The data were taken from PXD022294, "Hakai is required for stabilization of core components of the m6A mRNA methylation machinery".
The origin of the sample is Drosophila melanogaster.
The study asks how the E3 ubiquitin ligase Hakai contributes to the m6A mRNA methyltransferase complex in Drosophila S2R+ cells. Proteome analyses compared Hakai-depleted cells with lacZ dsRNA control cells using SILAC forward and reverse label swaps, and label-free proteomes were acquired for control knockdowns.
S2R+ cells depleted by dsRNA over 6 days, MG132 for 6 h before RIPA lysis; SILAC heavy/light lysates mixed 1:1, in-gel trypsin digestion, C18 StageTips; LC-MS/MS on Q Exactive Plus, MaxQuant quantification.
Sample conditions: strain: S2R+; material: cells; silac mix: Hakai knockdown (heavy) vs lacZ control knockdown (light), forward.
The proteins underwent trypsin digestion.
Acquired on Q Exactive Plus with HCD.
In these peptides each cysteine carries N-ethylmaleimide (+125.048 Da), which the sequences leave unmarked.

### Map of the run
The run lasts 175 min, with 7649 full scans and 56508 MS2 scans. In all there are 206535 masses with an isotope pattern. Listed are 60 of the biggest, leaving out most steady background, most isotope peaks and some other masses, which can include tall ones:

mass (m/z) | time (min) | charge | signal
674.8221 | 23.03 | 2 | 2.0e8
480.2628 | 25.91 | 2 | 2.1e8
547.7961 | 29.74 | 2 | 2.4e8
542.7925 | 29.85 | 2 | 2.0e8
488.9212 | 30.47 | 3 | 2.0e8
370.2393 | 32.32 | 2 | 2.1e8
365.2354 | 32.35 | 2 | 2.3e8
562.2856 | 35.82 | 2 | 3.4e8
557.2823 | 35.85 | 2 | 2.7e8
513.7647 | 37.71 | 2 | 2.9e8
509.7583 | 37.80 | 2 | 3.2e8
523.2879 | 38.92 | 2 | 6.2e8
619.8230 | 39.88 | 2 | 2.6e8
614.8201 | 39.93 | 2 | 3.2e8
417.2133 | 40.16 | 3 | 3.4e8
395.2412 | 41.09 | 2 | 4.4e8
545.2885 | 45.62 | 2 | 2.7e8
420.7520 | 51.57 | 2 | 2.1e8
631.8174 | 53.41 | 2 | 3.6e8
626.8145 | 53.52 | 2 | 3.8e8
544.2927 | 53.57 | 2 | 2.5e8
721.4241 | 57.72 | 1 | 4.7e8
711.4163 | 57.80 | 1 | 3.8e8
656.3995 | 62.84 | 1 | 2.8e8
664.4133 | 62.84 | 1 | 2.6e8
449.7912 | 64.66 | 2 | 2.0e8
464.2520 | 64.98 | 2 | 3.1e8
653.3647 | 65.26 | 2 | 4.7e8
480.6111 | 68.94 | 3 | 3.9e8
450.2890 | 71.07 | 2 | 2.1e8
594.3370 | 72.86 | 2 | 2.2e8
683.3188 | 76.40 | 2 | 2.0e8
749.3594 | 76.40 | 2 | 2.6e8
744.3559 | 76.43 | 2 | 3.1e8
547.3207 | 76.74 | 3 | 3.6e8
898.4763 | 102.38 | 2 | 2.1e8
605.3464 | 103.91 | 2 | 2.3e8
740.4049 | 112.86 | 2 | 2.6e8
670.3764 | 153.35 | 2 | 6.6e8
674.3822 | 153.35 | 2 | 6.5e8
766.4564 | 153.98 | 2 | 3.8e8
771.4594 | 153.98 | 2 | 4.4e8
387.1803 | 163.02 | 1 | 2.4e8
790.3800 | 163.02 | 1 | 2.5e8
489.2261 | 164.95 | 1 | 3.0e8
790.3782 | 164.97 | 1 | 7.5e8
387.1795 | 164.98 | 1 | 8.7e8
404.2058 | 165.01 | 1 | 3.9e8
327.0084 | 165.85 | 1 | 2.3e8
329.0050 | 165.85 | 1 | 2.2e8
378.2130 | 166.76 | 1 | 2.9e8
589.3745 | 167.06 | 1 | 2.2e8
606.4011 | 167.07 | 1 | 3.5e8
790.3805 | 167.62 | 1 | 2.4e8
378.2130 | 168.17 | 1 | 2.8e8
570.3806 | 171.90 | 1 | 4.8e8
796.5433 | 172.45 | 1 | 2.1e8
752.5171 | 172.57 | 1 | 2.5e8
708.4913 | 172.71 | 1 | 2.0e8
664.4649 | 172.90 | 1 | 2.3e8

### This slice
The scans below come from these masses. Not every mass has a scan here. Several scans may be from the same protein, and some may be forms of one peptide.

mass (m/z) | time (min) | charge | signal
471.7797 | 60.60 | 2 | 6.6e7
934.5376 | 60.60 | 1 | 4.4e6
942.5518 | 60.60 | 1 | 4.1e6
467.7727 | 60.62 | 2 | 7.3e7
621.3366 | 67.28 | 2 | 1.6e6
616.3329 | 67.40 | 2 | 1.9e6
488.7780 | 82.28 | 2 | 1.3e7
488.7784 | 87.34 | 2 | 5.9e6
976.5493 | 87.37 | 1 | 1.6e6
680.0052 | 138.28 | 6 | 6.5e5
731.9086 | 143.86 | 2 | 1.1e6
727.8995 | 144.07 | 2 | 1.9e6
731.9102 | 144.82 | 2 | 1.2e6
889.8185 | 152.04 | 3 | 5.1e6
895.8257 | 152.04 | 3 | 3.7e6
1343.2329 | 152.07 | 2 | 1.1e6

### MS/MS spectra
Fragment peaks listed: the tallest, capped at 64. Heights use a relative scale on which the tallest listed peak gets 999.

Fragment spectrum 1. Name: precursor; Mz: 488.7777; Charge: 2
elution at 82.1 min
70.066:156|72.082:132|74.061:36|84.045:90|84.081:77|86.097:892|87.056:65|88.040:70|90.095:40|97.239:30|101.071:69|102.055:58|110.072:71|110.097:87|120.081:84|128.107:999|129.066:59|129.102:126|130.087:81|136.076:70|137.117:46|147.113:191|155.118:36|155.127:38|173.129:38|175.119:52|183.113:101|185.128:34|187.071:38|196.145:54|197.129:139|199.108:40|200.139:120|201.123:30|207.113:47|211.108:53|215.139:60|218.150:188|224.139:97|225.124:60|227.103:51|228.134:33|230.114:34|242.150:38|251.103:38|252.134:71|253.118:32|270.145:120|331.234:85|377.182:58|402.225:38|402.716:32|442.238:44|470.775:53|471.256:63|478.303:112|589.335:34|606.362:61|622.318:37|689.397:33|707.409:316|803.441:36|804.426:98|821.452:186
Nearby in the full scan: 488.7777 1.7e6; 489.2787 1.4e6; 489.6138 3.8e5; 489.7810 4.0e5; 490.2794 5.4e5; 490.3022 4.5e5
Interpretation: (+42.01)-LNTQFLAK - favoured, 80%
From: EG:22E5.5 protein (EG:22E5.5, Q7K7B5), if the peptide is right
Labelled peaks: 74.061: imm T, 84.045: imm Q-NH3, 84.081: imm K-NH3, 86.097: imm L/I, 87.056: imm N, 101.071: imm Q, 120.081: imm F, 128.107: a1, 129.102: y1-H2O, 130.087: y1-NH3, 147.113: y1, 185.128: int LA, 200.139: y2-H2O, 201.123: y2-NH3, 218.150: y2, 230.114: int TQ, 242.150: a2, 252.134: b2-H2O, 253.118: b2-NH3, 270.145: b2, 331.234: y3, 377.182: int TQF, 402.225: y7-H2O(2+), 402.716: y7-NH3(2+), 478.303: y4, 589.335: y5-NH3, 606.362: y5, 689.397: y6-H2O, 707.409: y6, 803.441: y7-H2O, 804.426: y7-NH3, 821.452: y7

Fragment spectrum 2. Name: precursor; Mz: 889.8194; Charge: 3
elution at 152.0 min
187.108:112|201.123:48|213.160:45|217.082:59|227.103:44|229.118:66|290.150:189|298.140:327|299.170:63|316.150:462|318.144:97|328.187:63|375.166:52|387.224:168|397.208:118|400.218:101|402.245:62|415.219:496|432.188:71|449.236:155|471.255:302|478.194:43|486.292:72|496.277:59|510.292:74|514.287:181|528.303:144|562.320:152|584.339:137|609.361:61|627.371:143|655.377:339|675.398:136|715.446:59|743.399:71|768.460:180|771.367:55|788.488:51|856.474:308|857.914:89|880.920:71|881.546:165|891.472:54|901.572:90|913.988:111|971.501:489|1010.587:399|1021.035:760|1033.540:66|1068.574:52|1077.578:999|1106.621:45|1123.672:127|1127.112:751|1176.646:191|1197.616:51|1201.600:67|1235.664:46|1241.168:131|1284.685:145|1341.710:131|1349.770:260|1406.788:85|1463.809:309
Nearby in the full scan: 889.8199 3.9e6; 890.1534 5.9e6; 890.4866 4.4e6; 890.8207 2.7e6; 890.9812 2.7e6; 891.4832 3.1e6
Interpretation: VSEVVLVDDTRLPCDLLILGTGSK - secure, 99%
From: EG:22E5.5 protein (EG:22E5.5, Q7K7B5)
Labelled peaks: 187.108: b2, 201.123: int EV-CO, 213.160: int VL, 217.082: int SE, 229.118: int EV, 298.140: b3-H2O, 316.150: b3, 328.187: int EVV, 387.224: a4, 397.208: b4-H2O, 415.219: b4, 449.236: y5, 486.292: a5, 496.277: b5-H2O, 514.287: b5, 562.320: y6, 609.361: b6-H2O, 627.371: b6, 675.398: y7, 788.488: y8, 856.474: y15(2+), 901.572: y9, 913.988: y16(2+), 971.501: y17(2+), 1021.035: y18(2+), 1068.574: y19-H2O(2+), 1077.578: y19(2+), 1127.112: y20(2+), 1176.646: y21(2+), 1241.168: y22(2+), 1284.685: y23(2+), 1341.710: y12

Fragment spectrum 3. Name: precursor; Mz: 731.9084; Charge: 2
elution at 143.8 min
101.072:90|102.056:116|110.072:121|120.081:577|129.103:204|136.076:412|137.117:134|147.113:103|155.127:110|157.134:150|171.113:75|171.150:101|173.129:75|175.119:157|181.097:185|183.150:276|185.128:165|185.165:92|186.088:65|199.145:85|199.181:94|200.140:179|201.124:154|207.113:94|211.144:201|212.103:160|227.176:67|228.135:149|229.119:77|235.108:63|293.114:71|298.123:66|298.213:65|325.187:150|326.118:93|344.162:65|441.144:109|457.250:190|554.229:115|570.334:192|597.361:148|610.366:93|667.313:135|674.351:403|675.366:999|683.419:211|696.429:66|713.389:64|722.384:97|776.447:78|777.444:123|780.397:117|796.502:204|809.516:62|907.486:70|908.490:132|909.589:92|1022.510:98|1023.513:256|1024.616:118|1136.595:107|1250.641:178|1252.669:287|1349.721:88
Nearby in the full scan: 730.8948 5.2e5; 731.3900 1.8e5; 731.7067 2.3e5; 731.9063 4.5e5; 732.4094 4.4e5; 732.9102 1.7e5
Interpretation: LPCDLLILGTGSK(+8.01) - secure, 99%
From: EG:22E5.5 protein (EG:22E5.5, Q7K7B5)
Labelled peaks: 137.117: y1-H2O, 155.127: y1, 183.150: a2, 211.144: b2, 441.144: int PCD, 457.250: y5, 554.229: b4, 570.334: y6, 667.313: b5, 675.366: y12(2+), 683.419: y7, 780.397: b6, 796.502: y8, 909.589: y9, 1024.616: y10, 1252.669: y11, 1349.721: y12

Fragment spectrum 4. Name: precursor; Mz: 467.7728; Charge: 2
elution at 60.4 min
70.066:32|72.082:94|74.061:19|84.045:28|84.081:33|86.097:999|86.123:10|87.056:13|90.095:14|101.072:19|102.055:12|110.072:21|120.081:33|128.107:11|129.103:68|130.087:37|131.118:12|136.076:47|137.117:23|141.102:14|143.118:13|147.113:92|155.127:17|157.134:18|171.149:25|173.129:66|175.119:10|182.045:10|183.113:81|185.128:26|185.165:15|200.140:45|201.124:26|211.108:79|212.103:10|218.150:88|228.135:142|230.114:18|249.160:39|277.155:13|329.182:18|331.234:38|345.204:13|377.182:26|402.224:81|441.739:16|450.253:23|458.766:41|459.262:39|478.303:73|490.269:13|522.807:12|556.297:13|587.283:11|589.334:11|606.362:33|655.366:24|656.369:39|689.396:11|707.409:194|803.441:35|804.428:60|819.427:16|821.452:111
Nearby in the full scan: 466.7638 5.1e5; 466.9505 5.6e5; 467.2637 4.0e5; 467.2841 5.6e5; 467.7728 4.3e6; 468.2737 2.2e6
Interpretation: LNTQFLAK - secure, 99%
From: EG:22E5.5 protein (EG:22E5.5, Q7K7B5)
Labelled peaks: 74.061: imm T, 84.045: imm Q-NH3, 84.081: imm K-NH3, 86.097: imm L/I, 87.056: imm N, 101.072: imm Q, 120.081: imm F, 129.103: y1-H2O, 130.087: y1-NH3, 147.113: y1, 157.134: int LA-CO, 185.128: int LA, 200.140: a2, 201.124: y2-NH3, 211.108: b2-NH3, 212.103: int TQ-H2O, 218.150: y2, 228.135: b2, 230.114: int TQ, 329.182: b3, 331.234: y3, 345.204: y6-H2O(2+), 377.182: int TQF, 402.224: y7-H2O(2+), 458.766: parent-H2O(2+), 459.262: parent-NH3(2+), 478.303: y4, 490.269: int TQFL, 587.283: b5-NH3, 589.334: y5-NH3, 606.362: y5, 689.396: y6-H2O, 707.409: y6, 803.441: y7-H2O, 804.428: y7-NH3, 821.452: y7

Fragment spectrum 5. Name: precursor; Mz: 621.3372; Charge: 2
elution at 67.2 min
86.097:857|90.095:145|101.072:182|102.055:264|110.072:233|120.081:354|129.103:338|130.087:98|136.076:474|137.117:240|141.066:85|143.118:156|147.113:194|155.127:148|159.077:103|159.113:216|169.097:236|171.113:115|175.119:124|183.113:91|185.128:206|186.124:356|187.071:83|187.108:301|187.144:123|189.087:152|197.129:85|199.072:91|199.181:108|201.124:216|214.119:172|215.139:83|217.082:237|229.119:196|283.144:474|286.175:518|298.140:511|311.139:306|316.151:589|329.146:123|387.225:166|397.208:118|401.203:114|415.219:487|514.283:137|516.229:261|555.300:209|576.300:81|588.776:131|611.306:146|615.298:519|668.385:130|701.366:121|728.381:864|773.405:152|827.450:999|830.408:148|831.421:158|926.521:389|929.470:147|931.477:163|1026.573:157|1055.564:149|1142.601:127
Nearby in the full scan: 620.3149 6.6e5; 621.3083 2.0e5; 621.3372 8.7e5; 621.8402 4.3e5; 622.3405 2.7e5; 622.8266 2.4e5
Against scan 2, the neutral mass is about 1425.78 Da lighter. Recurring here: scan 2's b2, b3, b4 and b5.
Interpretation: VSEVVLVDDTR(+10.01) - secure, 99%
From: EG:22E5.5 protein (EG:22E5.5, Q7K7B5)
Labelled peaks: 86.097: imm L/I, 102.055: imm E, 159.113: a2, 169.097: b2-H2O, 185.128: y1, 187.108: b2, 189.087: int SE-CO, 199.072: int SE-H2O, 201.124: int EV-CO, 217.082: int SE, 229.119: int EV, 286.175: y2, 298.140: b3-H2O, 316.151: b3, 387.225: a4, 397.208: b4-H2O, 401.203: y3, 415.219: b4, 514.283: b5, 516.229: y4, 615.298: y5, 728.381: y6, 827.450: y7, 926.521: y8, 1055.564: y9, 1142.601: y10

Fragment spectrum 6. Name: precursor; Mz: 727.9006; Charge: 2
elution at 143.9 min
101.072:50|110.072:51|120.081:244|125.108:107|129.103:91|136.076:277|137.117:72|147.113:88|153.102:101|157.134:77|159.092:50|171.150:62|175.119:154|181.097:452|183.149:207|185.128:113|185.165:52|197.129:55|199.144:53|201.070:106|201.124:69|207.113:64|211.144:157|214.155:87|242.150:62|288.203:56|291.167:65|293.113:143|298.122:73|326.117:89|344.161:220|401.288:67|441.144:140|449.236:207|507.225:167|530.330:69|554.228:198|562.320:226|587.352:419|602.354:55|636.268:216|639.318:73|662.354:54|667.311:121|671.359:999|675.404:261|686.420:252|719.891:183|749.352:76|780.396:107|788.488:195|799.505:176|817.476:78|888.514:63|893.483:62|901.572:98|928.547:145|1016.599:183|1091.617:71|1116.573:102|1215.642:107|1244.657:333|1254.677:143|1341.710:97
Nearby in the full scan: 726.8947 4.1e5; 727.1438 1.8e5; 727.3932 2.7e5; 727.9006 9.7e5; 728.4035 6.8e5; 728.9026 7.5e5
Relative to scan 3, this peptide measures about 8.02 Da lighter. Shared peaks include that scan's b2, b4, b5 and b6. Moved by the same mass: that scan's y1 to 147.113, y5 to 449.236, y6 to 562.320, y7 to 675.404, y8 to 788.488.
Interpretation: LPCDLLILGTGSK - secure, 99%
From: EG:22E5.5 protein (EG:22E5.5, Q7K7B5)
Labelled peaks: 129.103: y1-H2O, 147.113: y1, 183.149: a2, 211.144: b2, 291.167: y3, 441.144: int PCD, 449.236: y5, 554.228: b4, 562.320: y6, 639.318: a5, 662.354: y12-H2O(2+), 667.311: b5, 671.359: y12(2+), 675.404: y7, 780.396: b6, 788.488: y8, 893.483: b7, 901.572: y9, 1016.599: y10, 1244.657: y11, 1341.710: y12

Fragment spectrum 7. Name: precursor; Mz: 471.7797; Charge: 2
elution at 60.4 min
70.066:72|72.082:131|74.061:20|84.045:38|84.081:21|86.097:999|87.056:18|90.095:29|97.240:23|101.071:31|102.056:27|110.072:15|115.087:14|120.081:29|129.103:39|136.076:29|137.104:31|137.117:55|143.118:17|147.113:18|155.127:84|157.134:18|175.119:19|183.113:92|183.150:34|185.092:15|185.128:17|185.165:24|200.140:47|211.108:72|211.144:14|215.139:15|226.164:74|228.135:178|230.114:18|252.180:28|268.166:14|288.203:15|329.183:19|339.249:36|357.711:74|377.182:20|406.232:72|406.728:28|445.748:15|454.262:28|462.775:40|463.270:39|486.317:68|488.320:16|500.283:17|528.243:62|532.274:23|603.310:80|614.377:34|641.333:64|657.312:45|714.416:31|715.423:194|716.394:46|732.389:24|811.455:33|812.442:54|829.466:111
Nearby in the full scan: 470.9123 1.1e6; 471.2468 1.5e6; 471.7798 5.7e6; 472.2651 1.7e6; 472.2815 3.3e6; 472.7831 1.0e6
Compared with scan 4, the neutral mass is about 8.01 Da heavier. Recurring here: that scan's b2 and b3. Shifted by that mass: scan 4's y1 to 155.127, y2 to 226.164, y3 to 339.249, y4 to 486.317, y5 to 614.377.
Interpretation: LNTQFLAK(+8.01) - secure, 99%
From: EG:22E5.5 protein (EG:22E5.5, Q7K7B5)
Labelled peaks: 74.061: imm T, 84.045: imm Q-NH3, 86.097: imm L/I, 87.056: imm N, 101.071: imm Q, 120.081: imm F, 137.117: y1-H2O, 155.127: y1, 157.134: int LA-CO, 185.128: int LA, 200.140: a2, 211.108: b2-NH3, 226.164: y2, 228.135: b2, 230.114: int TQ, 329.183: b3, 339.249: y3, 377.182: int TQF, 406.232: y7-H2O(2+), 406.728: y7-NH3(2+), 462.775: parent-H2O(2+), 463.270: parent-NH3(2+), 486.317: y4, 614.377: y5, 715.423: y6, 811.455: y7-H2O, 812.442: y7-NH3, 829.466: y7

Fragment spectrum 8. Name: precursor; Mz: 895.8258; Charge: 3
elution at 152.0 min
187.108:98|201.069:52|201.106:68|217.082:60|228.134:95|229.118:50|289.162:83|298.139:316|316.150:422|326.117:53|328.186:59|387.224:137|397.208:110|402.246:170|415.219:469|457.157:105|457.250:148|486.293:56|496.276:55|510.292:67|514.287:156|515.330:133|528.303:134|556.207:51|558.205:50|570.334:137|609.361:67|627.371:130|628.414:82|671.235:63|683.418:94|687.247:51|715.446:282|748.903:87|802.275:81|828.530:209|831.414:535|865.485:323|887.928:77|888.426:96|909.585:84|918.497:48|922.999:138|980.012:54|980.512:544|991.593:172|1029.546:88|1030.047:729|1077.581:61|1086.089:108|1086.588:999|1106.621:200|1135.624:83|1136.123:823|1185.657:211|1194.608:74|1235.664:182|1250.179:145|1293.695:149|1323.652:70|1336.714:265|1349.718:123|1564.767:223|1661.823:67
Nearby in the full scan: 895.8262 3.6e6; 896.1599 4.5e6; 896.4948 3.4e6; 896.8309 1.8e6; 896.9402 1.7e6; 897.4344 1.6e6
Against scan 2, this peptide measures about 18.02 Da heavier. Recurring here: scan 2's b2, b3, b4, b5 and b6. Moved by the same mass, divided by the ion's charge: scan 2's y15(2+) to 865.485, y16(2+) to 922.999, y17(2+) to 980.512, y18(2+) to 1030.047, y19(2+) to 1086.588.
Interpretation: VSEVVLVDDTR(+10.01)LPCDLLILGTGSK(+8.01) - secure, 99%
From: EG:22E5.5 protein (EG:22E5.5, Q7K7B5)
Labelled peaks: 187.108: b2, 217.082: int SE, 229.118: int EV, 298.139: b3-H2O, 316.150: b3, 326.117: int PC, 328.186: int EVV, 387.224: a4, 397.208: b4-H2O, 415.219: b4, 457.250: y5, 486.293: a5, 496.276: b5-H2O, 514.287: b5, 570.334: y6, 609.361: b6-H2O, 627.371: b6, 683.418: y7, 865.485: y15(2+), 909.585: y9, 922.999: y16(2+), 980.512: y17(2+), 1030.047: y18(2+), 1077.581: y19-H2O(2+), 1086.588: y19(2+), 1136.123: y20(2+), 1185.657: y21(2+), 1250.179: y22(2+), 1293.695: y23(2+), 1349.718: y12

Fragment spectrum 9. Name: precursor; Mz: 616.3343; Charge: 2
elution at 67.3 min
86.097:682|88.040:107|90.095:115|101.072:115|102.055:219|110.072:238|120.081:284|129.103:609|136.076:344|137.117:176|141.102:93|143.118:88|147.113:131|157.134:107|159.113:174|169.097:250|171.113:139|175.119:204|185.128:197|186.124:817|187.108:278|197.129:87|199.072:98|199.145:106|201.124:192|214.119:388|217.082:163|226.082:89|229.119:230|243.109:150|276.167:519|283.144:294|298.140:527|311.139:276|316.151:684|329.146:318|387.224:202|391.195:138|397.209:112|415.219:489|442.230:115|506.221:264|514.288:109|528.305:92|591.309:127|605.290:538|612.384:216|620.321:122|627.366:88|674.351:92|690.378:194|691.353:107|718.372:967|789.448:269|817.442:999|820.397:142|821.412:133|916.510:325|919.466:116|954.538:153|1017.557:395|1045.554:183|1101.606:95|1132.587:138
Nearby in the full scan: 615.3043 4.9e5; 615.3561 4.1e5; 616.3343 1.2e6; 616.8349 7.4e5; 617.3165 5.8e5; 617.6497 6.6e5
Against scan 5, the neutral mass is about 10.01 Da lighter. The peaks in common include that scan's b2, b3, b4 and b5. Shifted by that mass: scan 5's y1 to 175.119, y2 to 276.167, y3 to 391.195, y4 to 506.221, y5 to 605.290.
Interpretation: VSEVVLVDDTR - secure, 99%
From: EG:22E5.5 protein (EG:22E5.5, Q7K7B5)
Labelled peaks: 86.097: imm L/I, 88.040: imm D, 102.055: imm E, 159.113: a2, 169.097: b2-H2O, 175.119: y1, 187.108: b2, 199.072: int SE-H2O, 199.145: int VV, 201.124: int EV-CO, 217.082: int SE, 229.119: int EV, 276.167: y2, 298.140: b3-H2O, 316.151: b3, 387.224: a4, 391.195: y3, 397.209: b4-H2O, 415.219: b4, 506.221: y4, 514.288: b5, 605.290: y5, 627.366: b6, 718.372: y6, 817.442: y7, 916.510: y8, 1045.554: y9, 1132.587: y10

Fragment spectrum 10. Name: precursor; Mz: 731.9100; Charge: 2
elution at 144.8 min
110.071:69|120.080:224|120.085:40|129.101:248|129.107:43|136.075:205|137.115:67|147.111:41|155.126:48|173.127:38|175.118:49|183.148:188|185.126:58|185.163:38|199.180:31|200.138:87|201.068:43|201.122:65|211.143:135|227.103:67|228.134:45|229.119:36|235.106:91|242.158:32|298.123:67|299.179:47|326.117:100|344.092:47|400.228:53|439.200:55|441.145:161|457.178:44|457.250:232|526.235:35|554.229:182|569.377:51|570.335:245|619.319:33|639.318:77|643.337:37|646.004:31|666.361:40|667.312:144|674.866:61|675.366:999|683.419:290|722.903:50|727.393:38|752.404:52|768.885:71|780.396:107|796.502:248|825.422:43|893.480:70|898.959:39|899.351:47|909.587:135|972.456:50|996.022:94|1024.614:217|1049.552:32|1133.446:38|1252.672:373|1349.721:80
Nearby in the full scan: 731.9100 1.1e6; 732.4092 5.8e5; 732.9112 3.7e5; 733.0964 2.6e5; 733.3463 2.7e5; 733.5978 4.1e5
Same precursor as scan 3. Recurring here: scan 3's y6, y7, y8, y9, y10, y11, y12 and y12(2+).
Interpretation: LPCDLLILGTGSK(+8.01) - secure, 99%
From: EG:22E5.5 protein (EG:22E5.5, Q7K7B5)
Labelled peaks: 137.115: y1-H2O, 155.126: y1, 183.148: a2, 201.122: int DL-CO, 211.143: b2, 229.119: int DL, 242.158: y2, 298.123: int PC-CO, 299.179: y3, 326.117: int PC, 344.092: int CD, 400.228: y4, 439.200: b3, 441.145: int PCD, 457.178: int CDL, 457.250: y5, 526.235: a4, 554.229: b4, 570.335: y6, 639.318: a5, 666.361: y12-H2O(2+), 667.312: b5, 675.366: y12(2+), 683.419: y7, 722.903: parent-H2O(2+), 752.404: a6, 780.396: b6, 796.502: y8, 893.480: b7, 909.587: y9, 1024.614: y10, 1252.672: y11, 1349.721: y12

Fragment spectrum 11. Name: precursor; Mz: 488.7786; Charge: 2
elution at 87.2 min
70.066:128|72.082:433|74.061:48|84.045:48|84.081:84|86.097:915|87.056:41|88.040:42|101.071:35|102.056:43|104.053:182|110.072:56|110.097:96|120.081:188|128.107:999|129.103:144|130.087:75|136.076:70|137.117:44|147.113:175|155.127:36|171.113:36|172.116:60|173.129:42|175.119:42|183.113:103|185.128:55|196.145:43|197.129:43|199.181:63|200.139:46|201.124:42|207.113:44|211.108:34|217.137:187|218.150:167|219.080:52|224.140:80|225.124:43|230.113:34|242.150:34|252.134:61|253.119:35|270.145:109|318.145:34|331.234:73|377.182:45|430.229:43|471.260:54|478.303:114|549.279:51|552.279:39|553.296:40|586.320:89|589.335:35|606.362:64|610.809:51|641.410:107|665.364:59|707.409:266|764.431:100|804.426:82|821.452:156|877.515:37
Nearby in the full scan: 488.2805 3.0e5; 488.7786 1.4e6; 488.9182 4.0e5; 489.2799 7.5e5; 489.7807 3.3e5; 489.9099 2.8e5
Against scan 4, the neutral mass is about 42.01 Da heavier. The peaks in common include scan 4's y1, y2, y3, y4, y5, y6 and y7. Moved by the same mass: that scan's b2 to 270.145.
Interpretation: (+42.01)-LNTQFLAK - probable, 85%
From: EG:22E5.5 protein (EG:22E5.5, Q7K7B5)
Labelled peaks: 74.061: imm T, 84.045: imm Q-NH3, 84.081: imm K-NH3, 86.097: imm L/I, 87.056: imm N, 101.071: imm Q, 120.081: imm F, 128.107: a1, 129.103: y1-H2O, 130.087: y1-NH3, 147.113: y1, 185.128: int LA, 200.139: y2-H2O, 201.124: y2-NH3, 218.150: y2, 230.113: int TQ, 242.150: a2, 252.134: b2-H2O, 253.119: b2-NH3, 270.145: b2, 331.234: y3, 377.182: int TQF, 478.303: y4, 589.335: y5-NH3, 606.362: y5, 707.409: y6, 804.426: y7-NH3, 821.452: y7

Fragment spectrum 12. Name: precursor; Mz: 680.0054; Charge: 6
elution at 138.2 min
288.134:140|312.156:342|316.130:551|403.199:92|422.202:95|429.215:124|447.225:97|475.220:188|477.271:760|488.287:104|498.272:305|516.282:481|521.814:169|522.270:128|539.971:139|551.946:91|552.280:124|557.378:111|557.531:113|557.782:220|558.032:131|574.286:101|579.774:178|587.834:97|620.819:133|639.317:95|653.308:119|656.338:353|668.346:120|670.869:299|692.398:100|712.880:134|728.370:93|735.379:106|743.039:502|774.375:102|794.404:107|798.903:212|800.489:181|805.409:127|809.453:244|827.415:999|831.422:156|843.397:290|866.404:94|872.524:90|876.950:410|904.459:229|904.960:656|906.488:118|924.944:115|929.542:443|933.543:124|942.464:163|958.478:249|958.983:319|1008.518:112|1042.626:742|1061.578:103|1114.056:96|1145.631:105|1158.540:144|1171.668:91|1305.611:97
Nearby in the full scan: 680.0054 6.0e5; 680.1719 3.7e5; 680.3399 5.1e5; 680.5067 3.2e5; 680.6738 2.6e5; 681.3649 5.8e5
Interpretation: VNRN(+0.98)GSVDVTDFLESNVPDVYVGGDIANAHIHGLAHDR as its M+1 isotope - favoured, 75%; or VN(+0.98)RNGSVDVTDFLESNVPDVYVGGDIANAHIHGLAHDR as its M+1 isotope - outside chance, 15%
From: EG:22E5.5 protein (EG:22E5.5, Q7K7B5)
Labelled peaks, assuming the first: 312.156: int VPD, 422.202: b8(2+), 475.220: int PDVY, 551.946: y16(3+), 552.280: y16(3+) isotope, 574.286: int PDVYV, 579.774: b11(2+), 620.819: y11(2+), 639.317: y18(3+), 653.308: b12(2+), 656.338: y12(2+), 668.346: y6, 712.880: y13(2+), 728.370: b7, 743.039: y21(3+), 774.375: b14(2+), 798.903: y15(2+), 805.409: y7, 827.415: y16(2+), 843.397: b8, 866.404: b16-NH3(2+), 876.950: y17(2+), 942.464: b9, 958.478: y18(2+), 958.983: y18(2+) isotope, 1114.056: y21(2+), 1158.540: b11, 1305.611: b12

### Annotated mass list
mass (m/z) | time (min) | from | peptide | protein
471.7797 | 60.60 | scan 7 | LNTQFLAK(+8.01) | EG:22E5.5
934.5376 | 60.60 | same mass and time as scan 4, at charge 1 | LNTQFLAK | EG:22E5.5
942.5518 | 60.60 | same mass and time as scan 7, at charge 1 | LNTQFLAK(+8.01) | EG:22E5.5
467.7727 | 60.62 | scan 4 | LNTQFLAK | EG:22E5.5
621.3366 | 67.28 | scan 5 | VSEVVLVDDTR(+10.01) | EG:22E5.5
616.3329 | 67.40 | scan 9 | VSEVVLVDDTR | EG:22E5.5
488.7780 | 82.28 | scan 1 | (+42.01)-LNTQFLAK (uncertain) | EG:22E5.5, if the peptide is right
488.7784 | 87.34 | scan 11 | (+42.01)-LNTQFLAK | EG:22E5.5
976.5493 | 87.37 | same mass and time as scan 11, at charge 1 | (+42.01)-LNTQFLAK | EG:22E5.5
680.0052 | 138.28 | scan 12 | VNRN(+0.98)GSVDVTDFLESNVPDVYVGGDIANAHIHGLAHDR as its M+1 isotope (uncertain) | EG:22E5.5
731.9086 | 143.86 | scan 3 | LPCDLLILGTGSK(+8.01) | EG:22E5.5
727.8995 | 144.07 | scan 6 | LPCDLLILGTGSK | EG:22E5.5
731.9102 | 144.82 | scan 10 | LPCDLLILGTGSK(+8.01) | EG:22E5.5
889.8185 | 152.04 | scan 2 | VSEVVLVDDTRLPCDLLILGTGSK | EG:22E5.5
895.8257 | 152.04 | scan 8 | VSEVVLVDDTR(+10.01)LPCDLLILGTGSK(+8.01) | EG:22E5.5
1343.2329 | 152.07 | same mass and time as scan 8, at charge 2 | VSEVVLVDDTR(+10.01)LPCDLLILGTGSK(+8.01) | EG:22E5.5

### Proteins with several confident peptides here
- Scans 2, 3, 4, 5, 6, 7, 8, 9, 10, 11 and 12: 5 peptides of EG:22E5.5 protein (EG:22E5.5, Q7K7B5). These scans cover residues 466-497 and 502-539 of its 665 residues. Scan 1 may belong here too.